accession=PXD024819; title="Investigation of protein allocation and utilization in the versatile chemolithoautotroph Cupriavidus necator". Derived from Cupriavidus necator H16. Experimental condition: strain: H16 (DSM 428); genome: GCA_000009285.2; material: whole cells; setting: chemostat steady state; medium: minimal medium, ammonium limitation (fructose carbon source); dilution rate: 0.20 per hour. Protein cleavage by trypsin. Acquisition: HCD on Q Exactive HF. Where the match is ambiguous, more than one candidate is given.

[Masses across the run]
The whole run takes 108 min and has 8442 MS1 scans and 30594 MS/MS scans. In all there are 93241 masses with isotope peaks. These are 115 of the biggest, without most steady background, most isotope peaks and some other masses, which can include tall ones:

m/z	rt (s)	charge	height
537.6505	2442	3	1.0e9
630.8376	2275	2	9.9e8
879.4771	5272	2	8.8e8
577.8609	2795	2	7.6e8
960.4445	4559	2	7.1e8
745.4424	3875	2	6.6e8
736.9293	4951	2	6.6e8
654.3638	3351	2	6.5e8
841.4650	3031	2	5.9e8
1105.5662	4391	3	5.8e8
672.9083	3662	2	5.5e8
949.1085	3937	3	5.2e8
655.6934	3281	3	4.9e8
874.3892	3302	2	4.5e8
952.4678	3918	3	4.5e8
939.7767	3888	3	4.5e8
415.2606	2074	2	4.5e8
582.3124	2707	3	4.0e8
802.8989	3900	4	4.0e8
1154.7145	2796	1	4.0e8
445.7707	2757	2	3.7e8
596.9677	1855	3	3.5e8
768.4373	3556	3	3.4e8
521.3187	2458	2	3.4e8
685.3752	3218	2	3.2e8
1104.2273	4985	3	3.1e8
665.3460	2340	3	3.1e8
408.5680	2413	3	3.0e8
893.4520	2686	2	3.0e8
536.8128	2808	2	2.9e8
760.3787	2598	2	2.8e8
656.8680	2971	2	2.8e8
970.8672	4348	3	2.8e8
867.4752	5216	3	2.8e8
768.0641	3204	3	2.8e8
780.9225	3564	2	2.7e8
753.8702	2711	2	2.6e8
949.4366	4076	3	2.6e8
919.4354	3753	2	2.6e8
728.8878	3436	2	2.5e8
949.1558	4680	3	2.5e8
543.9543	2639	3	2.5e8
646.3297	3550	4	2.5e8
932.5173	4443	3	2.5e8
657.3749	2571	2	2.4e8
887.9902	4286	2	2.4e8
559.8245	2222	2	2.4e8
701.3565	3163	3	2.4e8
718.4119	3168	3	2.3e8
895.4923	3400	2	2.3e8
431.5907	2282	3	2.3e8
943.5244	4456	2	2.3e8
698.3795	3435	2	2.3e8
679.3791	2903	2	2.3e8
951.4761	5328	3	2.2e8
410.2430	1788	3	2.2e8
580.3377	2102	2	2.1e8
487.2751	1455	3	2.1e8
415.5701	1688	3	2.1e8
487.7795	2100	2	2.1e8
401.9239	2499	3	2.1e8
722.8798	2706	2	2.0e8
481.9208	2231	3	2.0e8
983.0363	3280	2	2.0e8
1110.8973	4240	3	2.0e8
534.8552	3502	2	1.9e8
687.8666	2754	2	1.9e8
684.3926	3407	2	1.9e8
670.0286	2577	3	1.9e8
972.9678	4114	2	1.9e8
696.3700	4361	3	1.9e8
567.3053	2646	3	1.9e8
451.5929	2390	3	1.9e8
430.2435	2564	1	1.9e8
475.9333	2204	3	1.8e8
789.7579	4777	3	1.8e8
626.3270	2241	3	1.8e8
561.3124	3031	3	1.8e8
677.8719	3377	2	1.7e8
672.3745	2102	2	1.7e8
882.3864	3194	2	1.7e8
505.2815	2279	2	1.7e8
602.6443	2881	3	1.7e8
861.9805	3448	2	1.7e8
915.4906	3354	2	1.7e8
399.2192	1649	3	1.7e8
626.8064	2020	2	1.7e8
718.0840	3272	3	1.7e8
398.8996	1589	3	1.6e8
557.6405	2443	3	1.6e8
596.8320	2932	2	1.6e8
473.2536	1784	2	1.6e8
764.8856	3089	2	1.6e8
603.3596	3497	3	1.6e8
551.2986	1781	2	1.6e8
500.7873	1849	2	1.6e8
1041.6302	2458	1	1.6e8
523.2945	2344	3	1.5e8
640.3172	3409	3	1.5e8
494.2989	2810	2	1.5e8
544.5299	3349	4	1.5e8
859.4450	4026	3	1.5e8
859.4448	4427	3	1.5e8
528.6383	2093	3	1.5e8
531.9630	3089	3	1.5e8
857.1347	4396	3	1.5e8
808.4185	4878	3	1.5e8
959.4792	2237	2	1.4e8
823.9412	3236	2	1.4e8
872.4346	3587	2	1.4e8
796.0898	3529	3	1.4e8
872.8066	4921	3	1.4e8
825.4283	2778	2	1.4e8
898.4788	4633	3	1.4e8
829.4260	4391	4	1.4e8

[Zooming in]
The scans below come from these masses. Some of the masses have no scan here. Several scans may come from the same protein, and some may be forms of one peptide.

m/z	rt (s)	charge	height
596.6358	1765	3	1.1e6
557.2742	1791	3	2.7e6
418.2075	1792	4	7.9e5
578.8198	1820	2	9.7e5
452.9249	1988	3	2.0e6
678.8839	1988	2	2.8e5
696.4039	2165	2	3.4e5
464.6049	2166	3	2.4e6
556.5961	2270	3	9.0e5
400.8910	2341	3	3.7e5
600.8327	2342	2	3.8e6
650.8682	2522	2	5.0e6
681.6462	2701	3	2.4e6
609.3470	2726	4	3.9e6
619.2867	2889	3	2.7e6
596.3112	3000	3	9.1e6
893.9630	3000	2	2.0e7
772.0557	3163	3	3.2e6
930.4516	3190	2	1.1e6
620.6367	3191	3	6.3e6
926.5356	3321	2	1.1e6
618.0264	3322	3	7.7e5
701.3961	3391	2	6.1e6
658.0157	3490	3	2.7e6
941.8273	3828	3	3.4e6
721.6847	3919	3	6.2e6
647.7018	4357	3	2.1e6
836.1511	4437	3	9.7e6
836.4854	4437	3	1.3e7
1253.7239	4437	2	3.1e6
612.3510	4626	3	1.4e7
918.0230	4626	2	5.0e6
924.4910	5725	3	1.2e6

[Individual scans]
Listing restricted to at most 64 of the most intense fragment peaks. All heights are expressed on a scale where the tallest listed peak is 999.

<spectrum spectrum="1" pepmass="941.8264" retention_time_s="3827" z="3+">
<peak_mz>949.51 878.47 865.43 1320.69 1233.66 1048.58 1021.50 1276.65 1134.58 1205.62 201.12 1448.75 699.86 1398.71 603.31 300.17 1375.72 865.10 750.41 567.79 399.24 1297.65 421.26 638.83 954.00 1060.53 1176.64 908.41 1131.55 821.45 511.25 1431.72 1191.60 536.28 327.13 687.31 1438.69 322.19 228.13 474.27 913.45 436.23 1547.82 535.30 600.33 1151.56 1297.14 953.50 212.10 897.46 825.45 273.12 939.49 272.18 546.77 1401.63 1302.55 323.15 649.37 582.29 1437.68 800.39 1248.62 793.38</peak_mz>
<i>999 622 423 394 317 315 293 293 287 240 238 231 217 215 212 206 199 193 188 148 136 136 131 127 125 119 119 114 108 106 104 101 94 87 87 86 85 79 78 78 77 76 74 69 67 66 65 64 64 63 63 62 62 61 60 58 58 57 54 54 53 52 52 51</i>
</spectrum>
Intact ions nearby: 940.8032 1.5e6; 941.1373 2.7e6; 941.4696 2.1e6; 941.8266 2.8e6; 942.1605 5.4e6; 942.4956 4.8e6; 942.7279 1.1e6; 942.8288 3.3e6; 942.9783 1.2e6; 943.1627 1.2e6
Fragment matches: y2 +FR = 322.19, y3 +V = 421.26, y4 +D = 536.28, y5 +L = 649.37, y6 +T = 750.41, y7 +A = 821.45, y8 +G = 878.47, y9 +A = 949.51, y10 +V = 1048.58, y11 +Q = 1176.64, y12 +G = 1233.66, y13 +S = 1320.69, y14 +Q = 1448.75, y15 +V = 1547.82, b3 +GQH = 323.15, b4 +L = 436.23, b5 +V = 535.30, b7 +EE = 793.38, b8 +D = 908.41, b9 +L = 1021.50, b9^2 = 511.25, b10 +L = 1134.58, b10^2 = 567.79, b11 +A = 1205.62, b11^2 = 603.31, b12 +A = 1276.65, b12^2 = 638.83, b13 +V = 1375.72, y14-NH3 = 1431.72, internal VQ = 228.13, internal QSG = 273.12
Possible identities:
- GQHLVEEDLLAAVQSGQVAGATLDVFR	0.99
Another precursor seems to contribute: IWVVPSWHDAPEPDAVVLELDPGLAFGTGSHPTTR, charge 4, m/z 942.48; its peaks: b2 = 300.17, b3 = 399.24, y4 = 474.27, y9 = 913.45, y11 = 1131.55, b10 = 1191.60, y14 = 1398.71

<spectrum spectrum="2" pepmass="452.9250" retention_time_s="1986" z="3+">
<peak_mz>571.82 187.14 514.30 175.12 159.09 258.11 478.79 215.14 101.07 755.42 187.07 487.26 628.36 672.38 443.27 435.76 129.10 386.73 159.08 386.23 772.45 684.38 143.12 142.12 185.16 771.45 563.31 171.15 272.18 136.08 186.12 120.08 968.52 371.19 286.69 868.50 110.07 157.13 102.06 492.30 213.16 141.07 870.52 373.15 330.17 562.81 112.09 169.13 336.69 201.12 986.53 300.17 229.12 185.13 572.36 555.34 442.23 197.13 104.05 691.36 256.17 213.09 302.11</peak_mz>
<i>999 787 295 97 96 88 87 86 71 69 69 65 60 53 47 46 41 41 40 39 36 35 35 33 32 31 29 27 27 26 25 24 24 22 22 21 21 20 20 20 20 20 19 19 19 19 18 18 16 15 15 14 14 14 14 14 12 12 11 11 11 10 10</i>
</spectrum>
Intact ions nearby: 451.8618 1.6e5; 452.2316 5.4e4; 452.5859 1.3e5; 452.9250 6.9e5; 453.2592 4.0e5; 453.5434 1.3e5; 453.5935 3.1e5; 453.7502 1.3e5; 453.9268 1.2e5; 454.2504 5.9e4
Fragment matches: y1 +R = 175.12, y4 +QIR = 572.36, y4^2 = 286.69, y6 +AE = 772.45, y6^2 = 386.73, y7^2 +L = 443.27, y8^2 +A = 478.79, y9^2 +A = 514.30, y10^2 +D = 571.82, y11^2 +I = 628.36, b2 +TI = 215.14, b3 +D = 330.17, y4-NH3 = 555.34, y5-NH3 = 684.38, y6-NH3 = 755.42, y7-NH3 = 868.50, y10-H2O^2 = 562.81, y10-NH3^2 = 563.31, b2-H2O = 197.13, a2 = 187.14, internal AL-CO = 157.13, internal DA-CO = 159.08, internal AL = 185.13, internal DA = 187.07, internal ID-CO = 201.12, internal ID = 229.12, internal AAL = 256.17, internal EQ = 258.11, internal EQI = 371.19, internal LAEQ = 442.23, imm. Q = 101.07, imm. E = 102.06, imm. R-NH3 = 112.09
Possible identities:
- TIDAALAEQIRR	0.99

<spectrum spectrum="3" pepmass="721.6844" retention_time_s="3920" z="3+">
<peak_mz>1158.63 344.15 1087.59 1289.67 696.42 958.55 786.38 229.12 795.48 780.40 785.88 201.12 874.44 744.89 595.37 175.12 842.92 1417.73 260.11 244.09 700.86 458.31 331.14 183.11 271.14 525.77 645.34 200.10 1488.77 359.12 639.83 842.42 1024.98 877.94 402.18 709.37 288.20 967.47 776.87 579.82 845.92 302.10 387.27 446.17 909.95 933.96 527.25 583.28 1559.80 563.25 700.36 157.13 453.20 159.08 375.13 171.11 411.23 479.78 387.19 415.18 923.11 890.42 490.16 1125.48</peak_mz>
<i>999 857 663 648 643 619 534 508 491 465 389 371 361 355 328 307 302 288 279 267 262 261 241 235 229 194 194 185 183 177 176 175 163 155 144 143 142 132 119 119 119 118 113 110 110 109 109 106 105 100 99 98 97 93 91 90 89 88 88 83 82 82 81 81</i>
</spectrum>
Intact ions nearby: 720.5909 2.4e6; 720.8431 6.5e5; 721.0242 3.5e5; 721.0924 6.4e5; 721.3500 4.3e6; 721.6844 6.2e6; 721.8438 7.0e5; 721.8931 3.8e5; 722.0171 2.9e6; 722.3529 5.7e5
Fragment matches: y1 +R = 175.12, y2 +L = 288.20, y3 +V = 387.27, y4 +A = 458.31, y5 +H = 595.37, y6 +T = 696.42, y7 +V = 795.48, y8 +Y = 958.55, y8^2 = 479.78, y9 +E = 1087.59, y10 +A = 1158.63, y10^2 = 579.82, y11 +M = 1289.67, y11^2 = 645.34, y12 +Q = 1417.73, y12^2 = 709.37, y13 +A = 1488.77, y13^2 = 744.89, y14 +A = 1559.80, y14^2 = 780.40, y15^2 +M = 845.92, y16^2 +G = 874.44, y17^2 +A = 909.95, y18^2 +D = 967.47, y19^2 +D = 1024.98, b2 +LD = 229.12, b3 +D = 344.15, b4 +A = 415.18, y12-H2O^2 = 700.36, y12-NH3^2 = 700.86, a2 = 201.12, a4 = 387.19, internal AV = 171.11, internal AQ = 200.10, internal DAG = 244.09, internal QM = 260.11, internal AAQ = 271.14, internal DDA = 302.10, internal AQM = 331.14, internal DDAG = 359.12, internal DAGM = 375.13, internal MAAQ = 402.18
Possible identities:
- LDDAGMAAQMAEYVTHAVLR as its M+1 isotope	0.99

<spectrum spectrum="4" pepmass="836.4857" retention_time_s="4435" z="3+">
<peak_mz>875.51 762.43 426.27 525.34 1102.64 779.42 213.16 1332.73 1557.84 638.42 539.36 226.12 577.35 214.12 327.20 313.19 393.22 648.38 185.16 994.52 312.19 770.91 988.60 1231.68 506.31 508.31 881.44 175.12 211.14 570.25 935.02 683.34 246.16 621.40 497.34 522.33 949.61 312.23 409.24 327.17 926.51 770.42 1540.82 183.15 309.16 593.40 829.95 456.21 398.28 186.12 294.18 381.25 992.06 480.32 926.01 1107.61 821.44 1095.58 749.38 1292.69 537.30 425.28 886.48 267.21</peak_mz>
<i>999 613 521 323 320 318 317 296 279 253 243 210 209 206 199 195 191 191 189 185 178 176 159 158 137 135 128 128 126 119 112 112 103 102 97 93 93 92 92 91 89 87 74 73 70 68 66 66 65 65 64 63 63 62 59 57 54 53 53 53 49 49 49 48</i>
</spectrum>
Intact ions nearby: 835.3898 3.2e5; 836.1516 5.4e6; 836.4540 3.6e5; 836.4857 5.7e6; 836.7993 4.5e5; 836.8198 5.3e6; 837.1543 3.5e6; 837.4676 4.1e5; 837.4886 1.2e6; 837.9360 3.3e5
Fragment matches: y1 +R = 175.12, y2 +A = 246.16, y3 +F = 393.22, y4 +L = 506.31, y5 +A = 577.35, y6 +A = 648.38, y7 +N = 762.43, y8 +L = 875.51, y9 +I = 988.60, y10 +N = 1102.64, y11 +E = 1231.68, y12 +T = 1332.73, y14 +PQ = 1557.84, y14^2 = 779.42, y15^2 +T = 829.95, y16^2 +L = 886.48, y17^2 +P = 935.02, b2 +VL = 213.16, b3 +V = 312.23, b4 +N = 426.27, b5 +V = 525.34, b6 +L = 638.42, b9 +PLT = 949.61, y14-NH3 = 1540.82, y14-H2O^2 = 770.42, y14-NH3^2 = 770.91, y15-NH3^2 = 821.44, y17-H2O^2 = 926.01, y17-NH3^2 = 926.51, b4-NH3 = 409.24, b5-NH3 = 508.31, b6-NH3 = 621.40, a2 = 185.16, a4 = 398.28, a5 = 497.34, internal LP-CO = 183.15, internal VN-CO = 186.12, internal LP = 211.14, internal VN = 214.12, internal PQ = 226.12, internal PLT-H2O = 294.18, internal TPQ-H2O = 309.16, internal PLT = 312.19, internal VNV = 313.19, internal TPQ = 327.17, internal LVN = 327.20, internal LPLT = 425.28, internal PQTE = 456.21, internal PLTPQ = 537.30, internal PQTEN = 570.25, internal PQTENI = 683.34
Possible identities:
- VLVNVLPLTPQTENILNAALFAR as its M+1 isotope	0.99

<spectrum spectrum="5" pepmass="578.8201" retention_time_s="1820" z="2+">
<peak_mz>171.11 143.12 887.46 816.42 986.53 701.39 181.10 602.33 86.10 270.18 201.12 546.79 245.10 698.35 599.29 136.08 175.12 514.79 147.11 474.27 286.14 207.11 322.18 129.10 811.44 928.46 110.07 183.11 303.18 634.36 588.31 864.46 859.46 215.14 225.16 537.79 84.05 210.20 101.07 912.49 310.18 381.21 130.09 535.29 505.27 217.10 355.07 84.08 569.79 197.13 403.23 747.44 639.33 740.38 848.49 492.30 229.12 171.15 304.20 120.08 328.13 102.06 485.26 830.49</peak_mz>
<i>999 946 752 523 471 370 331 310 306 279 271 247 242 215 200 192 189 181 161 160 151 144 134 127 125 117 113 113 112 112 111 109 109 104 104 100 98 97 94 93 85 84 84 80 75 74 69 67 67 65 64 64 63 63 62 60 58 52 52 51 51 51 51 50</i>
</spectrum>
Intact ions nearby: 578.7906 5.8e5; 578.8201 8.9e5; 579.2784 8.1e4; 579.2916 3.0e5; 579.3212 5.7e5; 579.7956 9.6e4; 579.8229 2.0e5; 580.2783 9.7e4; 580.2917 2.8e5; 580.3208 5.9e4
Fragment matches: y1 +R = 175.12, y3 +VE = 403.23, y4 +A = 474.27, y5 +Q = 602.33, y6 +V = 701.39, y7 +D = 816.42, y8 +A = 887.46, y9 +V = 986.53, b2 +AV = 171.11, b3 +V = 270.18, a2 = 143.12, internal VE-CO = 201.12, internal VE = 229.12, internal VAD = 286.14, imm. E-H2O = 84.05, imm. Q = 101.07, imm. E = 102.06
Possible identities:
- AVVADVQAVER	0.99
Another precursor seems to contribute: M[Oxidation]PTLVAM[Oxidation]AYK, charge 2, m/z 578.79; its peaks: y1 = 147.11, b2 = 245.10, y2 = 310.18, y3 = 381.21, y5 = 599.29, y6 = 698.35, y7 = 811.44, y8 = 912.49

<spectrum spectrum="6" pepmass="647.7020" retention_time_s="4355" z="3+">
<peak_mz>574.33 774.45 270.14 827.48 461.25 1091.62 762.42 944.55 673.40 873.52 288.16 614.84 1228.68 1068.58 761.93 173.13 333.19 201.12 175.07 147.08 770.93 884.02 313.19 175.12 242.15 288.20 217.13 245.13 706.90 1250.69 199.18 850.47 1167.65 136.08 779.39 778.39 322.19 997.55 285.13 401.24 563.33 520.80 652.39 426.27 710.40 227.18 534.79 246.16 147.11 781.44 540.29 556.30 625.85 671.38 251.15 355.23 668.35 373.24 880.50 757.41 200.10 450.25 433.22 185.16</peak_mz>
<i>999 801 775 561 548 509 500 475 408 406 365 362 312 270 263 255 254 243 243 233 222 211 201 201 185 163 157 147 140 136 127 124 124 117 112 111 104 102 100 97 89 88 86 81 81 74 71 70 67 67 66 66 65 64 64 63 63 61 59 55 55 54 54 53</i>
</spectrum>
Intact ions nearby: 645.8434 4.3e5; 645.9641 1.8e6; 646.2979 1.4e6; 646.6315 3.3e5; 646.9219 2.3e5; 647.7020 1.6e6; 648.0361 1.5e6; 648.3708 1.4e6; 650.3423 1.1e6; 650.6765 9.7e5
Fragment matches: y1 +R = 175.12, y2 +A = 246.16, y3 +S = 333.19, y4 +Q = 461.25, y5 +L = 574.33, y6 +V = 673.40, y7 +T = 774.45, y8 +V = 873.52, y9 +A = 944.55, y10 +F = 1091.62, y11 +H = 1228.68, y11^2 = 614.84, y12^2 +I = 671.38, y13^2 +A = 706.90, y14^2 +Q = 770.93, y15^2 +L = 827.48, y16^2 +L = 884.02, b2 +SS = 175.07, b3 +L = 288.16, b4 +L = 401.24, b8 = 850.47, b9 +F = 997.55, b10 +A = 1068.58, b10^2 = 534.79, b11 +V = 1167.65, y14-H2O^2 = 761.93, y14-NH3^2 = 762.42, b3-H2O = 270.14, b12-H2O = 1250.69, b12-H2O^2 = 625.85, a2 = 147.08, a4 = 373.24, internal SL-CO = 173.13, internal LL-CO = 199.18, internal QA = 200.10, internal SL = 201.12, internal LL = 227.18, internal LQ = 242.15, internal IH = 251.15, internal HF = 285.13, internal LQA = 313.19, internal AIH = 322.19, internal LLQ = 355.23, internal LLQA = 426.27, internal QAIH = 450.25
Possible identities:
- SSLLQAIHFAVTVLQSAR	0.99

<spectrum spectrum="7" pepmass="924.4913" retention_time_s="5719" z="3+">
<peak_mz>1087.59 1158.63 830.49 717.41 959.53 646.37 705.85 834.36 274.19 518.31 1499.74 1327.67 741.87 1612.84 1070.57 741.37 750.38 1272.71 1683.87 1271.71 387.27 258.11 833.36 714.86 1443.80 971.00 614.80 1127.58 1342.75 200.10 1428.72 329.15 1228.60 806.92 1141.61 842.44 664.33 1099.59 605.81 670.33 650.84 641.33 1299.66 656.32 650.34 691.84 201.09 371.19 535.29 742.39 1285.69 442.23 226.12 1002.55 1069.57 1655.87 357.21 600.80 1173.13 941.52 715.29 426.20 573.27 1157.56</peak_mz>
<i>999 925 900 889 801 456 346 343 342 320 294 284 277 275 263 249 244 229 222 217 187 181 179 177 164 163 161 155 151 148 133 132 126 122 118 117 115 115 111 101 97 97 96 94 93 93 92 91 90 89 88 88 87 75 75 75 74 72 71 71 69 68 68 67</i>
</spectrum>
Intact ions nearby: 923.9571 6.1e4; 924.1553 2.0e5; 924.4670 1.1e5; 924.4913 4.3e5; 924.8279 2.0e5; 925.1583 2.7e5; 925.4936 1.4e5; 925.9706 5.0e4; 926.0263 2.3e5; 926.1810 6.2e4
Fragment matches: no ion series assigned
Possible identities: unknown

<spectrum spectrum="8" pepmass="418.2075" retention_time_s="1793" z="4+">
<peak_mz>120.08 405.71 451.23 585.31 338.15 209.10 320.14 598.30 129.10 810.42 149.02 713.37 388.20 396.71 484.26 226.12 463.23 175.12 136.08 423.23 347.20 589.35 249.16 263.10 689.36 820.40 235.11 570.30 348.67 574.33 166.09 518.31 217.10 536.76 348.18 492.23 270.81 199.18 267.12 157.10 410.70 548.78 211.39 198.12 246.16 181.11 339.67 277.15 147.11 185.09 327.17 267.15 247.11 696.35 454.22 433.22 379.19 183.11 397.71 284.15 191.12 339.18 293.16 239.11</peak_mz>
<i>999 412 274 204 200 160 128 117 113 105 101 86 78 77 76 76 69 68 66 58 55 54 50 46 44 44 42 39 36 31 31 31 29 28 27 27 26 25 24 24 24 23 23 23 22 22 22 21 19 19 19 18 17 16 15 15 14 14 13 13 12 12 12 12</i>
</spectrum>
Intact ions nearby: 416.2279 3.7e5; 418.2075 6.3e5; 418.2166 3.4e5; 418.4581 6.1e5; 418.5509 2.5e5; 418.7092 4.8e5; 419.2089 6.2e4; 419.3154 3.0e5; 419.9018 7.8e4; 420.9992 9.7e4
Fragment matches: y1 +R = 175.12, y2 +A = 246.16, y3 +T = 347.20, y4 +H = 484.26, y5 +T = 585.31, y5^2 = 293.16, y6 +Q = 713.37, y7 +P = 810.42, y7^2 = 405.71, y7^3 = 270.81, y8^2 +D = 463.23, y9^2 +F = 536.76, b2 +HA = 209.10, b3 +E = 338.15, b4 +I = 451.23, b4^2 = 226.12, b5 +F = 598.30, y5-H2O^2 = 284.15, y6-H2O^2 = 348.18, y6-NH3^2 = 348.67, y7-H2O^2 = 396.71, y8-H2O^2 = 454.22, b3-H2O = 320.14, b4-H2O = 433.22, a2 = 181.11, a4 = 423.23, a5 = 570.30, internal FD-CO = 235.11, internal TH = 239.11, internal FD = 263.10, internal PQT = 327.17, imm. F = 120.08
Possible identities:
- HAEIFFDPQTHTAR	0.99

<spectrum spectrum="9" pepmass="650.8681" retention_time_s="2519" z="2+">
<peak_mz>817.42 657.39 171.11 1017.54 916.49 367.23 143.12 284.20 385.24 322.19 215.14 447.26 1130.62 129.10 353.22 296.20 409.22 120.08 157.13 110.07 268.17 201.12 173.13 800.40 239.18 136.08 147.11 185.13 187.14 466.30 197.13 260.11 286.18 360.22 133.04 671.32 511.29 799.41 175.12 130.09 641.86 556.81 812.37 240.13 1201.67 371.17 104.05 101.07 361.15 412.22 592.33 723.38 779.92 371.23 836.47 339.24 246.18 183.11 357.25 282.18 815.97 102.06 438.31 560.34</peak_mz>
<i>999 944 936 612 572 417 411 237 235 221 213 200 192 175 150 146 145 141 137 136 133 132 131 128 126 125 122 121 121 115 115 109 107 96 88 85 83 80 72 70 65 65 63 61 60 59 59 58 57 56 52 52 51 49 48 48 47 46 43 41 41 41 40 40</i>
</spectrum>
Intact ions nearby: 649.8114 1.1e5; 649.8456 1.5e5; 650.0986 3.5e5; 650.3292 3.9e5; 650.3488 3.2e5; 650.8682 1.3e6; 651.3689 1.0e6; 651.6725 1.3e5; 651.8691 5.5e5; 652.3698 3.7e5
Fragment matches: y1 +K = 147.11, y2 +V = 246.18, y3 +N = 360.22, y4 +S = 447.26, y5 +L = 560.34, y6 +P = 657.39, y7 +C[Carbamidomethyl] = 817.42, y7^2 = 409.22, y8 +V = 916.49, y9 +T = 1017.54, y10 +L = 1130.62, y11 +A = 1201.67, b2 +VA = 171.11, b3 +L = 284.20, b4 +T = 385.24, y1-H2O = 129.10, y1-NH3 = 130.09, y7-H2O = 799.41, y7-NH3 = 800.40, y10-H2O^2 = 556.81, y11-H2O^2 = 592.33, b4-H2O = 367.23, b5-H2O = 466.30, b7-H2O = 723.38, b8-H2O = 836.47, a2 = 143.12, a4 = 357.25, precursor-H2O^2 = 641.86, internal AL-CO = 157.13, internal TV-CO = 173.13, internal TV-H2O = 183.11, internal AL = 185.13, internal LT-CO = 187.14, internal LT-H2O = 197.13, internal TV = 201.12, internal LT = 215.14, internal VC[Carbamidomethyl] = 260.11, internal ALT-H2O = 268.17, internal ALT = 286.18, internal TVC[Carbamidomethyl] = 361.15, internal C[Carbamidomethyl]PL = 371.17, internal PLSN = 412.22, internal PLSNV = 511.29, imm. C(cam) = 133.04
Possible identities:
- VALTVC[Carbamidomethyl]PLSNVK	0.99

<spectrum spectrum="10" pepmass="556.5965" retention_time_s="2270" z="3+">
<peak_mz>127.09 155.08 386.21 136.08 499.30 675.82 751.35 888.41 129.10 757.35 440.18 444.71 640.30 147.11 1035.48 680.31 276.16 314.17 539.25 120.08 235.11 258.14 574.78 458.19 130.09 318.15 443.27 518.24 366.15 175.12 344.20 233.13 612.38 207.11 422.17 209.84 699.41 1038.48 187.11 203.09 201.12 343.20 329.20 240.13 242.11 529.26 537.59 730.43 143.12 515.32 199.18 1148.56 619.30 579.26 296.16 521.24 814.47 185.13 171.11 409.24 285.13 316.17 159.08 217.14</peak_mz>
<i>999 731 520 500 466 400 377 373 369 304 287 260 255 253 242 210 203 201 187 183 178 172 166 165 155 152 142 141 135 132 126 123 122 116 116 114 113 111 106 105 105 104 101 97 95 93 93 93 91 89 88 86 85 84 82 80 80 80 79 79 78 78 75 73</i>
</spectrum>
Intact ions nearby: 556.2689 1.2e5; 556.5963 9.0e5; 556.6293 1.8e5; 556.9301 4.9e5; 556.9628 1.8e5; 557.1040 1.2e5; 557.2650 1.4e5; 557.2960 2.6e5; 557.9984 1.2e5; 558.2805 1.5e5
Fragment matches: y1 +K = 147.11, y2 +E = 276.16, y5 +SSE = 579.26, y6 +T = 680.31, y7 +A = 751.35, y8 +H = 888.41, y8^2 = 444.71, y9 +F = 1035.48, y9^2 = 518.24, y10 +L = 1148.56, y10^2 = 574.78, y11^2 +M = 640.30, y12^2 +A = 675.82, y13^2 +Y = 757.35, y14^3 +P = 537.59, b2 +GP = 155.08, b3 +Y = 318.15, y1-H2O = 129.10, y1-NH3 = 130.09, y2-H2O = 258.14, a2 = 127.09, internal AM = 203.09, internal YA-CO = 207.11, internal YA = 235.11, internal FH = 285.13, internal AML = 316.17, internal YAM = 366.15, internal MLFH = 529.26, imm. F = 120.08, imm. Y = 136.08
Possible identities:
- GPYAMLFHATSSEEK	0.99
Another precursor seems to contribute: IGM[Oxidation]VHALC[Carbamidomethyl]ASLIGPGR, charge 3, m/z 556.63; its peaks: b2 = 171.11, y1 = 175.12, y3 = 329.20, y4 = 386.21, y5 = 499.30, y6 = 612.38, y7 = 699.41

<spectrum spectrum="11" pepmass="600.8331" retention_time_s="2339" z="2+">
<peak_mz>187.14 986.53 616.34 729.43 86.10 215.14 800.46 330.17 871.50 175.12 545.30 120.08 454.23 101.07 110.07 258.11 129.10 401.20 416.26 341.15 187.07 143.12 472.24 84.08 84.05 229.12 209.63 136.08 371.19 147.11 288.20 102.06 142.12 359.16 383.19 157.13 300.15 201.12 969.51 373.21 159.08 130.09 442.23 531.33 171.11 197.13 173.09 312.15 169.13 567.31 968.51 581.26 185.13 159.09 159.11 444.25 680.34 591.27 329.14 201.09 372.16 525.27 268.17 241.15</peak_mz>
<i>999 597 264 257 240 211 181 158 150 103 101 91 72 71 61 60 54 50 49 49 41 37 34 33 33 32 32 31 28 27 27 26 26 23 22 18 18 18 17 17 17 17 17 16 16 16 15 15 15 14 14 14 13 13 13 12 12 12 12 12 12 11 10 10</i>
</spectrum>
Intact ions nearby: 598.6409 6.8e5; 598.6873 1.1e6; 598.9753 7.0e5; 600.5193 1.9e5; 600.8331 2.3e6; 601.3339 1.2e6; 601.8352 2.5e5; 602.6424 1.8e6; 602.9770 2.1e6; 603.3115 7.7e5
Relative to scan 2, this peptide measures about 156.10 Da lighter. Shared peaks include that scan's b2, b3 and y1. Moved by the same mass: that scan's y4 to 416.26 (y3 here), y6 to 616.34 (y5 here).
Fragment matches: y1 +R = 175.12, y2 +I = 288.20, y3 +Q = 416.26, y4 +E = 545.30, y5 +A = 616.34, y6 +L = 729.43, y7 +A = 800.46, y8 +A = 871.50, y9 +D = 986.53, b2 +TI = 215.14, b3 +D = 330.17, b4 +A = 401.20, b5 +A = 472.24, y9-H2O = 968.51, b2-H2O = 197.13, b3-H2O = 312.15, b4-H2O = 383.19, b5-H2O = 454.23, b6-H2O = 567.31, a2 = 187.14, a4 = 373.21, a5 = 444.25, internal AL-CO = 157.13, internal DA-CO = 159.08, internal AE-CO = 173.09, internal AL = 185.13, internal DA = 187.07, internal AE = 201.09, internal ID-CO = 201.12, internal ID = 229.12, internal EQ = 258.11, internal IDA = 300.15, internal AEQ = 329.14, internal EQI = 371.19, internal LAEQ = 442.23, imm. E-H2O = 84.05, imm. L/I = 86.10, imm. Q = 101.07, imm. E = 102.06
Possible identities:
- TIDAALAEQIR	0.99

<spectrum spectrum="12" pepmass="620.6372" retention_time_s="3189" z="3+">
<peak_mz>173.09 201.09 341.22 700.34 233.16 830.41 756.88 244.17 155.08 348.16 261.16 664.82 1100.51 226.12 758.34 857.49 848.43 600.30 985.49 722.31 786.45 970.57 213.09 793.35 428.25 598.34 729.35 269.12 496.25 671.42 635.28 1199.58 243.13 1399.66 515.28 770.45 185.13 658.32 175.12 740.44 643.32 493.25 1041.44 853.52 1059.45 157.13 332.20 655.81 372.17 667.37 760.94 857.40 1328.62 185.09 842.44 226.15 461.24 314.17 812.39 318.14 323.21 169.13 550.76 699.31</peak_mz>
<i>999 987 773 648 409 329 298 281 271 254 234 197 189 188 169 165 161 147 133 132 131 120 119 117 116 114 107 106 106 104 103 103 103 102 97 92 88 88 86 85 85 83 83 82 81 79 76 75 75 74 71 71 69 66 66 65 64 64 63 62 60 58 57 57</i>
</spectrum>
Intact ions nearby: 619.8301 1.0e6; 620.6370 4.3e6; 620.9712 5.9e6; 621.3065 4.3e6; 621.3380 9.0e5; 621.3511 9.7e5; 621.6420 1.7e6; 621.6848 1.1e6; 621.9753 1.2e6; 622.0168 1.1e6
Fragment matches: y2 +PK = 244.17, y3 +P = 341.22, y4 +S = 428.25, y5 +S = 515.28, y7 +FW = 848.43, y8 +H = 985.49, y8^2 = 493.25, y9 +D = 1100.51, y9^2 = 550.76, y10 +V = 1199.58, y10^2 = 600.30, y11 +E = 1328.62, y11^2 = 664.82, y12 +A = 1399.66, y12^2 = 700.34, y13^2 +L = 756.88, y14^2 +F = 830.41, b2 +AE = 201.09, b3 +F = 348.16, b4 +L = 461.24, b15^2 = 857.40, y2-H2O = 226.15, y3-H2O = 323.21, y11-H2O^2 = 655.81, a2 = 173.09, internal LA-CO = 157.13, internal SP = 185.09, internal LA = 185.13, internal FL-CO = 233.16, internal FL = 261.16, internal LAE = 314.17, internal FLA = 332.20
Possible identities:
- AEFLAEVDHFWSSPPK	0.99

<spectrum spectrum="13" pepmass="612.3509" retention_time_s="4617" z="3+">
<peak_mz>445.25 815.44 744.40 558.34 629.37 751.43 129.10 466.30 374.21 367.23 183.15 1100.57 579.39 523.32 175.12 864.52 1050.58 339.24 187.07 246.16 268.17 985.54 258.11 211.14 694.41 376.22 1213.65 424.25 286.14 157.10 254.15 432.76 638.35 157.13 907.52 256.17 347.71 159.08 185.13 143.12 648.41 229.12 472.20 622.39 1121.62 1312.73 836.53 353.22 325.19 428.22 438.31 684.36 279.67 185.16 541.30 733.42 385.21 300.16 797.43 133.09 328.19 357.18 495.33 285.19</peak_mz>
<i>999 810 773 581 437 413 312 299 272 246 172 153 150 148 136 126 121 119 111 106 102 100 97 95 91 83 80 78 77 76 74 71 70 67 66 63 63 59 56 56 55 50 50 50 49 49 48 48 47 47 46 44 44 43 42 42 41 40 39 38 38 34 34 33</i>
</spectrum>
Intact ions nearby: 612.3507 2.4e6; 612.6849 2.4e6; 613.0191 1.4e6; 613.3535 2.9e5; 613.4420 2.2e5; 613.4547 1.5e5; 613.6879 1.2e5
Fragment matches: y1 +R = 175.12, y2 +A = 246.16, y3 +Q = 374.21, y4 +A = 445.25, y5 +L = 558.34, y5^2 = 279.67, y6 +A = 629.37, y7 +D = 744.40, y8 +A = 815.44, y10 +GI = 985.54, y11 +D = 1100.57, y12 +I = 1213.65, y13 +V = 1312.73, b2 +GV = 157.10, b3 +P = 254.15, b4 +I = 367.23, b5 +G = 424.25, b6 +V = 523.32, b7 +V = 622.39, b10 +IDG = 907.52, y4-NH3 = 428.22, y8-H2O = 797.43, a2 = 129.10, a4 = 339.24, a6 = 495.33, internal IA-CO = 157.13, internal AD-CO = 159.08, internal PI-CO = 183.15, internal IA = 185.13, internal AD = 187.07, internal PI = 211.14, internal ID = 229.12, internal GVV = 256.17, internal ADA = 258.11, internal PIG = 268.17, internal IDG = 286.14, internal IAD = 300.16, internal VID = 328.19, internal DGIA = 357.18, internal VIDG = 385.21, internal PIGVV = 466.30, internal PIGVVI = 579.39
Possible identities:
- GVPIGVVIDGIADALAQAR	0.99

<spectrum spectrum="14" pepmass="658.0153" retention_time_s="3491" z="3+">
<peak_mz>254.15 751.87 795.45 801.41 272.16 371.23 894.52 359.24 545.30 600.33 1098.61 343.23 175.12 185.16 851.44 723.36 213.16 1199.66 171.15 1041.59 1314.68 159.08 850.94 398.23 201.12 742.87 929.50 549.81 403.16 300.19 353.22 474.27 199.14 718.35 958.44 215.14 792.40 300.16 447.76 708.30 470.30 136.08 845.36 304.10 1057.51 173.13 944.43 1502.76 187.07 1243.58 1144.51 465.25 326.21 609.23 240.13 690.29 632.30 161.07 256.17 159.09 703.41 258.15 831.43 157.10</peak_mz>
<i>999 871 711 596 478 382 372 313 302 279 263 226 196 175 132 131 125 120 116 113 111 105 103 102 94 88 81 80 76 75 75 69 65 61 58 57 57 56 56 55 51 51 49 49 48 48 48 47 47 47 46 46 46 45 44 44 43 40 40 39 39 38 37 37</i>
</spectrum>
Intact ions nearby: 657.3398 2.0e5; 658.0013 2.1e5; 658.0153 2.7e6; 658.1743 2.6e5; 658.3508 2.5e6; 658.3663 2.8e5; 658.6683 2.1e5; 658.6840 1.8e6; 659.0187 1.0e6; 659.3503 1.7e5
Fragment matches: y1 +R = 175.12, y3 +AL = 359.24, y4 +D = 474.27, y5 +A = 545.30, y7 +HI = 795.45, y7^2 = 398.23, y8 +V = 894.52, y8^2 = 447.76, y9 +F = 1041.59, y10 +G = 1098.61, y10^2 = 549.81, y11 +T = 1199.66, y11^2 = 600.33, y12 +D = 1314.68, y13^2 +M = 723.36, y14^2 +G = 751.87, y15^2 +V = 801.41, y16^2 +V = 850.94, b2 +AS = 159.08, b3 +L = 272.16, b4 +V = 371.23, b5 +V = 470.30, y14-H2O^2 = 742.87, y15-H2O^2 = 792.40, b3-H2O = 254.15, b4-H2O = 353.22, a4 = 343.23, internal VG = 157.10, internal VV-CO = 171.15, internal SL-CO = 173.13, internal LV-CO = 185.16, internal AD = 187.07, internal VV = 199.14, internal SL = 201.12, internal LV = 213.16, internal VVG = 256.17, internal IAD = 300.16, internal SLV = 300.19, internal GMD = 304.10, internal VGMD = 403.16, y16^2 M+1 = 851.44
Possible identities:
- ASLVVGMDTGFVHIADALR	0.99

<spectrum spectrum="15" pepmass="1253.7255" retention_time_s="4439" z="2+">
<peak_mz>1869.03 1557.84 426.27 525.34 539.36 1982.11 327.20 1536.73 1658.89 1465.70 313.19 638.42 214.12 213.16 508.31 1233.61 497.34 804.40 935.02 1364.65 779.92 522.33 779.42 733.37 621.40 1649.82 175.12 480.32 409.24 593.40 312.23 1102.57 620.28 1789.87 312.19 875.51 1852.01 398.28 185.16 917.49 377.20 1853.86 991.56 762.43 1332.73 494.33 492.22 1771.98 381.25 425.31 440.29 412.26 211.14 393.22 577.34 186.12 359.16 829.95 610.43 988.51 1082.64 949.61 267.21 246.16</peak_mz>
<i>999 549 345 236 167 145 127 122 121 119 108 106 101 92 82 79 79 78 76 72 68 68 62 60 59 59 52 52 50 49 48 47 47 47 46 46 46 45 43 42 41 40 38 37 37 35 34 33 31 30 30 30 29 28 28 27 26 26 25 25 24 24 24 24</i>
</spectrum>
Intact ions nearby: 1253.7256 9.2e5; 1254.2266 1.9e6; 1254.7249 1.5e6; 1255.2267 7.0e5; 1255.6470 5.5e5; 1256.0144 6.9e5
Fragment matches: y1 +R = 175.12, y2 +A = 246.16, y3 +F = 393.22, y5 +AL = 577.34, y7 +NA = 762.43, y8 +L = 875.51, y12 = 1332.73, y14 +PQ = 1557.84, y14^2 = 779.42, y15 +T = 1658.89, y15^2 = 829.95, y16 +L = 1771.98, y17 +P = 1869.03, y17^2 = 935.02, y18 +L = 1982.11, y18^2 = 991.56, b2 +VL = 213.16, b3 +V = 312.23, b4 +N = 426.27, b5 +V = 525.34, b6 +L = 638.42, b9 +PLT = 949.61, y17-NH3 = 1852.01, b4-NH3 = 409.24, b5-NH3 = 508.31, b6-NH3 = 621.40, a2 = 185.16, a4 = 398.28, a5 = 497.34, a6 = 610.43, internal VN-CO = 186.12, internal LP = 211.14, internal VN = 214.12, internal PLT = 312.19, internal VNV = 313.19, internal LVN = 327.20, internal QTE = 359.16, internal ILNA = 412.26, y14^2 M+1 = 779.92
Possible identities:
- VLVNVLPLTPQTENILNAALFAR	0.99

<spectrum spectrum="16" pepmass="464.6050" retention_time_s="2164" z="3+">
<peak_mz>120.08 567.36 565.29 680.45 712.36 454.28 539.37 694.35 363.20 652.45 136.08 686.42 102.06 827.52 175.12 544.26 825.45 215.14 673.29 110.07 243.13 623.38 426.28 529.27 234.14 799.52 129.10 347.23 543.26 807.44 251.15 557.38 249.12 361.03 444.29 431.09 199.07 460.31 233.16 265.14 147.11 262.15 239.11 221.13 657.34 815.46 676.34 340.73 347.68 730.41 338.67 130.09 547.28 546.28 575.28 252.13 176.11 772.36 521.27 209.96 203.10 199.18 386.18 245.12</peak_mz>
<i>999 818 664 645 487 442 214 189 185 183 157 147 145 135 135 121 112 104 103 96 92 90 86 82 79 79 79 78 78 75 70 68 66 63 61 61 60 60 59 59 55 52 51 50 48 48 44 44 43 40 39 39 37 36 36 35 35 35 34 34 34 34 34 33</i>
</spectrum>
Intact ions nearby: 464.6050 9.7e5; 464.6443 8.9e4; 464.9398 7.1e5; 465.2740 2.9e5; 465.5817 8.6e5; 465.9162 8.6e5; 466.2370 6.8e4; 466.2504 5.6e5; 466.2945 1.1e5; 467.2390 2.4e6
Fragment matches: y1 +R = 175.12, y2 +S = 262.15, y3 +T = 363.20, y5 +TT = 565.29, y6 +F = 712.36, y7 +L = 825.45, b4 = 454.28, b5 +I = 567.36, b6 +L = 680.45, b6^2 = 340.73, b7 +F = 827.52, y2-NH3 = 245.12, y5-H2O = 547.28, y6-H2O = 694.35, y6-H2O^2 = 347.68, y7-H2O = 807.44, a4 = 426.28, a5 = 539.37, a6 = 652.45, a7 = 799.52, internal TT = 203.10, internal FT-CO = 221.13, internal FT = 249.12, imm. F = 120.08
Possible identities:
- RPTVILFTTTSR	0.99

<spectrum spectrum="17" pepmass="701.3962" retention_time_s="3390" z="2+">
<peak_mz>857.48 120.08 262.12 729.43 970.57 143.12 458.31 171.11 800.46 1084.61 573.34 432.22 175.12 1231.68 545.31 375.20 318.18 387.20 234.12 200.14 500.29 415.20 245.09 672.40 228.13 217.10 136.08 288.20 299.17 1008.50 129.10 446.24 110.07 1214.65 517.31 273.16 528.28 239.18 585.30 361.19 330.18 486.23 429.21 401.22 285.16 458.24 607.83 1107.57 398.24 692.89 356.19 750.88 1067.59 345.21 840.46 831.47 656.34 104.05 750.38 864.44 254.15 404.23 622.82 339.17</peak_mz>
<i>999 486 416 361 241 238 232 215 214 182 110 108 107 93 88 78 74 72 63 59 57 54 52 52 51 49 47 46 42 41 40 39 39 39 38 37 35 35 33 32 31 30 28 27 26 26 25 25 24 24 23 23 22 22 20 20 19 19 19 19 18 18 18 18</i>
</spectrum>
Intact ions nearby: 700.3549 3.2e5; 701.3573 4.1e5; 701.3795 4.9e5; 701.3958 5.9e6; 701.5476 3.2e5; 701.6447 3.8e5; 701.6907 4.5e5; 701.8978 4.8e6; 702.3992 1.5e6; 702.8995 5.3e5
Fragment matches: y1 +R = 175.12, y2 +L = 288.20, y4 +GI = 458.31, y5 +D = 573.34, y6 +V = 672.40, y7 +G = 729.43, y8 +A = 800.46, y9 +G = 857.48, y10 +L = 970.57, y11 +N = 1084.61, y12 +F = 1231.68, b2 +AV = 171.11, b3 +F = 318.18, b4 +N = 432.22, b5 +L = 545.31, y9-NH3 = 840.46, y11-NH3 = 1067.59, y12-NH3 = 1214.65, y12-NH3^2 = 607.83, b4-NH3 = 415.20, b5-NH3 = 528.28, b6-NH3 = 585.30, b7-NH3 = 656.34, a2 = 143.12, a4 = 404.23, a5 = 517.31, precursor-NH3^2 = 692.89, internal NL-CO = 200.14, internal NL = 228.13, internal FN-CO = 234.12, internal FN = 262.12, internal NLG = 285.16, internal LGAG = 299.17, internal NLGA = 356.19, internal VFN = 361.19, internal FNL = 375.20, imm. F = 120.08
Possible identities:
- AVFNLGAGVDGILR	0.99

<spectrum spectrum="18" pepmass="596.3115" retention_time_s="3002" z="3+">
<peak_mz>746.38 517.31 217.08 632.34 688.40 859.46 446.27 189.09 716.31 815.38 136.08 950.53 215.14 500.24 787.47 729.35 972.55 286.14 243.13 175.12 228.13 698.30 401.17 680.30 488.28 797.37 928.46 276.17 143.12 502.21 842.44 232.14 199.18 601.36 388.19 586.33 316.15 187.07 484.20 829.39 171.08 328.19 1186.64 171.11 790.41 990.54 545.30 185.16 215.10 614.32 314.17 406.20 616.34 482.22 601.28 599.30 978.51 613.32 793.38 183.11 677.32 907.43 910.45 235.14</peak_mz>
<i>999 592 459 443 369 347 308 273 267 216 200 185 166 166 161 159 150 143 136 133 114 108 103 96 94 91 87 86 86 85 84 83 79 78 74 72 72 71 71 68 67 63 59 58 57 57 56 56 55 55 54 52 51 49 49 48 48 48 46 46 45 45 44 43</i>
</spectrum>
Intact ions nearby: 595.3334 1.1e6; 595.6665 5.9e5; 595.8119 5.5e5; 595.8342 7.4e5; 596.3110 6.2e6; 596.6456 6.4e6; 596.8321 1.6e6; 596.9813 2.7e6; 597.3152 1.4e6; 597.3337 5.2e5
Fragment matches: y1 +R = 175.12, y2 +T = 276.17, y4 +QL = 517.31, y5 +D = 632.34, y8 +AGV = 859.46, b9 = 928.46, y5-H2O = 614.32, y8-NH3 = 842.44, b9-H2O = 910.45, internal AGV = 228.13, imm. Y = 136.08
Possible identities:
- YQAHASAAKAGVDQLTR	0.90
- SEVGEVDVLINNAGITR as its M+1 isotope	0.05
Another sequence also explains some of the peaks.
Another precursor seems to contribute: ELYVSLVVDR, charge 2, m/z 596.83; its peaks: b2 = 243.13, b3 = 406.20, y4 = 488.28, y5 = 601.36, y6 = 688.40, y7 = 787.47, y8 = 950.53

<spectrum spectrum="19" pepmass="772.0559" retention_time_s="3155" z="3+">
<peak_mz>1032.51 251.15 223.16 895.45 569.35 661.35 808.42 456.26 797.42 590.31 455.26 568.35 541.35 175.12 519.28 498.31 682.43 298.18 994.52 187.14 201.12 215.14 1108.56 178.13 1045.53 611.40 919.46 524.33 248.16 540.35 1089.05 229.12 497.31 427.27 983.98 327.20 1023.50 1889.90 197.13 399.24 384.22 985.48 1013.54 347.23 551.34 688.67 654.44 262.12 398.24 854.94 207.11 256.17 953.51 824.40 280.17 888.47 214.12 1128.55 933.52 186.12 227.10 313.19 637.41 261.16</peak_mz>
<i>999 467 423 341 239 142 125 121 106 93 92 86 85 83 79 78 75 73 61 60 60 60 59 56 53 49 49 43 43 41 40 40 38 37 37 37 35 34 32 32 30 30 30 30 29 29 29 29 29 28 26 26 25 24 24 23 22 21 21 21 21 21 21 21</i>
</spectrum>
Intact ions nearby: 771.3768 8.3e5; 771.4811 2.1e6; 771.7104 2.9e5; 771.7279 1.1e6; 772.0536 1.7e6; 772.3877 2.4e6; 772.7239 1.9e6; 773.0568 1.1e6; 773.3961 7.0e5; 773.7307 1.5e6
Fragment matches: y1 +R = 175.12, y14^2 = 797.42, y15^2 +D = 854.94, y16^2 +E = 919.46, y17^2 +E = 983.98, y18^2 +P = 1032.51, y18^3 = 688.67, y19^2 +L = 1089.05, b2 +HL = 251.15, y18-H2O^2 = 1023.50, a2 = 223.16, internal PE = 227.10, internal AAL = 256.17
Possible identities:
- HLPEEDAFATLEAALPYRDR	0.90
Another precursor seems to contribute: ITTINAAAGTGSFNVSFAAGDVTK, charge 3, m/z 771.73; its peaks: b2 = 215.14, y2 = 248.16, y3 = 347.23, y5 = 519.28, y6 = 590.31, y7 = 661.35, y8 = 808.42, y9 = 895.45, y10 = 994.52, y11 = 1108.56

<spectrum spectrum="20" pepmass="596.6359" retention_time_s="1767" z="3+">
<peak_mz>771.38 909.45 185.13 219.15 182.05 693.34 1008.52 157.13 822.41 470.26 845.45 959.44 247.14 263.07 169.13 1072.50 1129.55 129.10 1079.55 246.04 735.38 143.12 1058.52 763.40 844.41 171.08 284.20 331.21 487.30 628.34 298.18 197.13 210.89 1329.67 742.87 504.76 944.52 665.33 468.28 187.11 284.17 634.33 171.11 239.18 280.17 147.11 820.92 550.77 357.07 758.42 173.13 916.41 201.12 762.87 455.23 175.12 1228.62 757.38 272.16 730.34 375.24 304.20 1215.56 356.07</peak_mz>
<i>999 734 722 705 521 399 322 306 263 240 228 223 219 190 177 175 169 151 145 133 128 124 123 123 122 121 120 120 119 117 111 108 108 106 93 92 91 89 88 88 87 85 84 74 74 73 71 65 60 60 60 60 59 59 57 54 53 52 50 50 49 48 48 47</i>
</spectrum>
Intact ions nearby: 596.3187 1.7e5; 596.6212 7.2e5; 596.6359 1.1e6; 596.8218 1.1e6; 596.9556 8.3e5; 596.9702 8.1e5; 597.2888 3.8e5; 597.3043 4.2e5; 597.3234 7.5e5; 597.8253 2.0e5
Fragment matches: y1 +K = 147.11, y3^2 +PE = 187.11, y4 +P = 470.26, y10^2 = 550.77, y11 +D = 1215.56, y13^2 +GL = 693.34, y14^2 +V = 742.87, y15^2 +G = 771.38, y16^2 +V = 820.92, b2 +FV = 247.14, y1-H2O = 129.10, y8-NH3 = 909.45, y8-NH3^2 = 455.23, y15-NH3^2 = 762.87, b8-H2O = 757.38, b9-H2O = 844.41, a2 = 219.15
Possible identities:
- FVGVGLDSSERGNPPEK	0.99
Another precursor seems to contribute: IAVSSTM[Oxidation]GVGVR, charge 2, m/z 596.82; its peaks: y1 = 175.12, b2 = 185.13, b3 = 284.20, y3 = 331.21, y5 = 487.30, y6 = 634.33, y7 = 735.38, y8 = 822.41, y10 = 1008.52, y11 = 1079.55

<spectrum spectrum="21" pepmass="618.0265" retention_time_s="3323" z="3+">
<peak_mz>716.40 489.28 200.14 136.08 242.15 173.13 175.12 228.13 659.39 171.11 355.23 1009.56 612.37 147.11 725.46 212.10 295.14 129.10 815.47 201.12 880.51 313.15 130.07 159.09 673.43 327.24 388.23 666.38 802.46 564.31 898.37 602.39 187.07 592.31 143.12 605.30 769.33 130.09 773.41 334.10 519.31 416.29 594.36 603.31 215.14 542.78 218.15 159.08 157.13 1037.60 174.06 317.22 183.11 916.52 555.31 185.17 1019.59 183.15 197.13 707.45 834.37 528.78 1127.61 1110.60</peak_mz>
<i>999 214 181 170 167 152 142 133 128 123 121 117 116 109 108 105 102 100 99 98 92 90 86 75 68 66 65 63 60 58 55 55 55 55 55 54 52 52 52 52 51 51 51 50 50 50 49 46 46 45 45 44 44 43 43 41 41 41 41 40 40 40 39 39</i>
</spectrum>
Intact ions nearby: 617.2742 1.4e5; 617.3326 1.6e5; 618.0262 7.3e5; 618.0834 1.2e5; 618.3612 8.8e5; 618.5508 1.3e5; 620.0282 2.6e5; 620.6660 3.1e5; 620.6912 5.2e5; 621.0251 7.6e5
Fragment matches: y1 +R = 175.12, y3 +VN = 388.23, y4 +T = 489.28, y6 +GI = 659.39, y7 +G = 716.40, y8 +V = 815.47, y9 +T = 916.52, y11 +PN = 1127.61, y11^2 = 564.31, b2 +IG = 171.11, b3 +A = 242.15, b4 +L = 355.23, b7 +LSG = 612.37, b8 +L = 725.46, b11 +PNT = 1037.60, y11-H2O^2 = 555.31, b7-H2O = 594.36, b8-H2O = 707.45, b11-H2O = 1019.59, a2 = 143.12, a4 = 327.24, internal LS-CO = 173.13, internal LS-H2O = 183.11, internal IT-H2O = 197.13, internal LS = 201.12, internal PN = 212.10, internal IT = 215.14, internal GGI = 228.13, internal PNT-H2O = 295.14, internal PNT = 313.15
Possible identities:
- IGALLSGLPNTVGGITVNR	0.99

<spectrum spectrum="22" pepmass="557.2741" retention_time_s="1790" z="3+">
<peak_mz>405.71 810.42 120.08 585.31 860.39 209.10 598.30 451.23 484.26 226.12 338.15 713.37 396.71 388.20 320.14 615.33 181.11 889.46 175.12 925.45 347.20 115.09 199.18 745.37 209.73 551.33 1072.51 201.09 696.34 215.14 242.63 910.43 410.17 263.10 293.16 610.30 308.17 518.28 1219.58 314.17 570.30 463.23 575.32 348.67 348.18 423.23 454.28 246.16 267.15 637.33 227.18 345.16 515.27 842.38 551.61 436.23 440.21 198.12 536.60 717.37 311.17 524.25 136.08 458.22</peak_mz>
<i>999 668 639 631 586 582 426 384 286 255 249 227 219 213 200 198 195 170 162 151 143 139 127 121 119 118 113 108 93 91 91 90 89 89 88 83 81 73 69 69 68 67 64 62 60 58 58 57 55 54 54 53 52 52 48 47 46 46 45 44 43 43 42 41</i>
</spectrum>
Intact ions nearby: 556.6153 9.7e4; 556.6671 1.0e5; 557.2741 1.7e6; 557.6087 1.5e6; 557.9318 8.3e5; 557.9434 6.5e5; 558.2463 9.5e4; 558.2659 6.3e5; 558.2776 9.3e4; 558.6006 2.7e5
Same neutral mass as scan 8, at another charge and at about the same time. Recurring here: that scan's y3, y4, y5, y5^2, y6, y7, y7^2 and y8^2.
Fragment matches: y1 +R = 175.12, y2 +A = 246.16, y3 +T = 347.20, y4 +H = 484.26, y4^2 = 242.63, y5 +T = 585.31, y5^2 = 293.16, y6 +Q = 713.37, y7 +P = 810.42, y7^2 = 405.71, y8 +D = 925.45, y8^2 = 463.23, y9 +F = 1072.51, y10 +F = 1219.58, y10^2 = 610.30, b2 +HA = 209.10, b3 +E = 338.15, b4 +I = 451.23, b4^2 = 226.12, b5 +F = 598.30, b6 +F = 745.37, b7 +D = 860.39, y6-NH3 = 696.34, y6-H2O^2 = 348.18, y6-NH3^2 = 348.67, y7-H2O^2 = 396.71, b3-H2O = 320.14, b7-H2O = 842.38, a2 = 181.11, a4 = 423.23, a5 = 570.30, a6 = 717.37, internal AE = 201.09, internal FD = 263.10, internal AEI = 314.17, internal FFD = 410.17, imm. F = 120.08
Possible identities:
- HAEIFFDPQTHTAR	0.99

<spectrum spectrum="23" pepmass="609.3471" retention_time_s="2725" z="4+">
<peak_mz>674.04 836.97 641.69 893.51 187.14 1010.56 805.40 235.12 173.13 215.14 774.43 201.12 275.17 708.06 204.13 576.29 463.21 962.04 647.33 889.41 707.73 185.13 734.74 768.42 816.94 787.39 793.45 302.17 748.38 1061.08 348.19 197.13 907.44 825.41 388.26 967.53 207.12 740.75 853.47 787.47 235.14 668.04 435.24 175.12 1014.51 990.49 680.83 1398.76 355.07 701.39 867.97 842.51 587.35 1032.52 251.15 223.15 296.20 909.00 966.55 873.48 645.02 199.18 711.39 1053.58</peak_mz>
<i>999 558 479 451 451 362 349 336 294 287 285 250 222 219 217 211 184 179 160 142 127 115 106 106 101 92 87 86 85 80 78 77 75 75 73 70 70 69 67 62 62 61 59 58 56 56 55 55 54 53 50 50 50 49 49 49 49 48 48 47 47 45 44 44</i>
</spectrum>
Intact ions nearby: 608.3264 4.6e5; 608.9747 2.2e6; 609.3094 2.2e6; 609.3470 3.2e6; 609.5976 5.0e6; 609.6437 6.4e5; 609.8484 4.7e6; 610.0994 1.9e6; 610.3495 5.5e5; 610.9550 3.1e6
Fragment matches: y2 +GK = 204.13, y3 +A = 275.17, y4 +I = 388.26, y6 +AQ = 587.35, y8 +SI = 787.47, y13^2 = 701.39, y15^2 +AL = 793.45, y16^2 +S = 836.97, y17^2 +I = 893.51, y18^2 +H = 962.04, y18^3 = 641.69, y19^2 +P = 1010.56, y19^3 = 674.04, y20^2 +T = 1061.08, y20^3 = 707.73, y21^3 +V = 740.75, y22^3 +T = 774.43, b2 +IT = 215.14, b16^2 = 867.97, y10-NH3 = 1014.51, b2-H2O = 197.13, b3-H2O = 296.20, a2 = 187.14, internal TV-CO = 173.13, internal TV = 201.12, internal PH-CO = 207.12, internal HI-CO = 223.15, internal PH = 235.12, internal HI = 251.15, internal TVT = 302.17, internal VTPH = 435.24, y20^3 M+1 = 708.06
Possible identities:
- ITVTPHISALTLREDSIAQIAGK	0.99
Another precursor seems to contribute: IAYVTGGMGGIGTAIC[Carbamidomethyl]QR, charge 3, m/z 608.97; its peaks: y1 = 175.12, b2 = 185.13, y3 = 463.21, y4 = 576.29, y5 = 647.33, y6 = 748.38, y7 = 805.40, b10 = 907.44, y10 = 1032.52

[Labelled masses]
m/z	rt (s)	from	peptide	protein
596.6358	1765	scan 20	FVGVGLDSSERGNPPEK	H16_A1014
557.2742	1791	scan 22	HAEIFFDPQTHTAR	H16_A1014
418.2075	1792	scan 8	HAEIFFDPQTHTAR	H16_A1014
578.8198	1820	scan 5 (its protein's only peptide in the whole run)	AVVADVQAVER	Lrp/AsnC family transcriptional regulator (Q0K1N5) (rests on one peptide)
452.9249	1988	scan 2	TIDAALAEQIRR	H16_A1014
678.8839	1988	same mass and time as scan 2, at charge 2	TIDAALAEQIRR	H16_A1014
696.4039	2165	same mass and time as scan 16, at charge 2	RPTVILFTTTSR	rfaF2
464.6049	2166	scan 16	RPTVILFTTTSR	rfaF2
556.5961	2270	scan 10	GPYAMLFHATSSEEK	rfaF2
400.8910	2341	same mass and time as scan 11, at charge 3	TIDAALAEQIR	H16_A1014
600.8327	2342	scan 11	TIDAALAEQIR	H16_A1014
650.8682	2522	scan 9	VALTVC[Carbamidomethyl]PLSNVK	H16_A1014
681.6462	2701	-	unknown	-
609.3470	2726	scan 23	ITVTPHISALTLREDSIAQIAGK	D-3-Phosphoglycerate dehydrogenase (Q0KF84)
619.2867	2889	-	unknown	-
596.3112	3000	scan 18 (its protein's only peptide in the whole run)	YQAHASAAKAGVDQLTR	SDR family oxidoreductase (Q0KDA0) (rests on one peptide)
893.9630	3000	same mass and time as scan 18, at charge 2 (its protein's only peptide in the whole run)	YQAHASAAKAGVDQLTR	SDR family oxidoreductase (Q0KDA0) (rests on one peptide)
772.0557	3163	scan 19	HLPEEDAFATLEAALPYRDR	H16_A1014
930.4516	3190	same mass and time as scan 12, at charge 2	AEFLAEVDHFWSSPPK	H16_A1014
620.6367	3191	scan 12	AEFLAEVDHFWSSPPK	H16_A1014
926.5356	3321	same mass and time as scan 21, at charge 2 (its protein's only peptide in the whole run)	IGALLSGLPNTVGGITVNR	acetyl-CoA C-acyltransferase (A0AAE5ZC13) (rests on one peptide)
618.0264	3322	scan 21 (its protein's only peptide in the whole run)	IGALLSGLPNTVGGITVNR	acetyl-CoA C-acyltransferase (A0AAE5ZC13) (rests on one peptide)
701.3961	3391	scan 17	AVFNLGAGVDGILR	D-3-Phosphoglycerate dehydrogenase (Q0KF84)
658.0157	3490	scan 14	ASLVVGMDTGFVHIADALR	rfaF2
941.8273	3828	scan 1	GQHLVEEDLLAAVQSGQVAGATLDVFR	D-3-Phosphoglycerate dehydrogenase (Q0KF84)
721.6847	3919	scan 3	LDDAGMAAQMAEYVTHAVLR as its M+1 isotope	D-3-Phosphoglycerate dehydrogenase (Q0KF84)
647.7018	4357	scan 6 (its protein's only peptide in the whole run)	SSLLQAIHFAVTVLQSAR	DUF2813 domain-containing protein (A0AAF1D4K1) (rests on one peptide)
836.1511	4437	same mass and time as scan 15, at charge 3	VLVNVLPLTPQTENILNAALFAR	D-3-Phosphoglycerate dehydrogenase (Q0KF84)
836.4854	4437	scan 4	VLVNVLPLTPQTENILNAALFAR as its M+1 isotope	D-3-Phosphoglycerate dehydrogenase (Q0KF84)
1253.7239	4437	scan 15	VLVNVLPLTPQTENILNAALFAR	D-3-Phosphoglycerate dehydrogenase (Q0KF84)
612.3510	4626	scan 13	GVPIGVVIDGIADALAQAR	H16_A1014
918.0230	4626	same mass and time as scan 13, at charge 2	GVPIGVVIDGIADALAQAR	H16_A1014
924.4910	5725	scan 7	unknown	-

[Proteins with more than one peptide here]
- Scans 1, 3, 4, 15, 17 and 23: 5 peptides of D-3-Phosphoglycerate dehydrogenase (H16_A0185, Q0KF84). These scans cover residues 60-73, 91-110, 194-216, 229-255 and 271-293 of its 313 residues.
- Scans 2, 8, 9, 11, 12, 13, 19, 20 and 22: 8 peptides of Adenine deaminase (H16_A1014, Q0KCW5). These scans cover residues 2-13, 98-130, 146-182, 243-254 and 327-342 of its 351 residues.
- Scans 10, 14 and 16: 3 peptides of Lipopolysaccharide heptosyltransferase 1 (rfaF2, Q0KD70). These scans cover residues 178-192 and 254-284 of its 328 residues.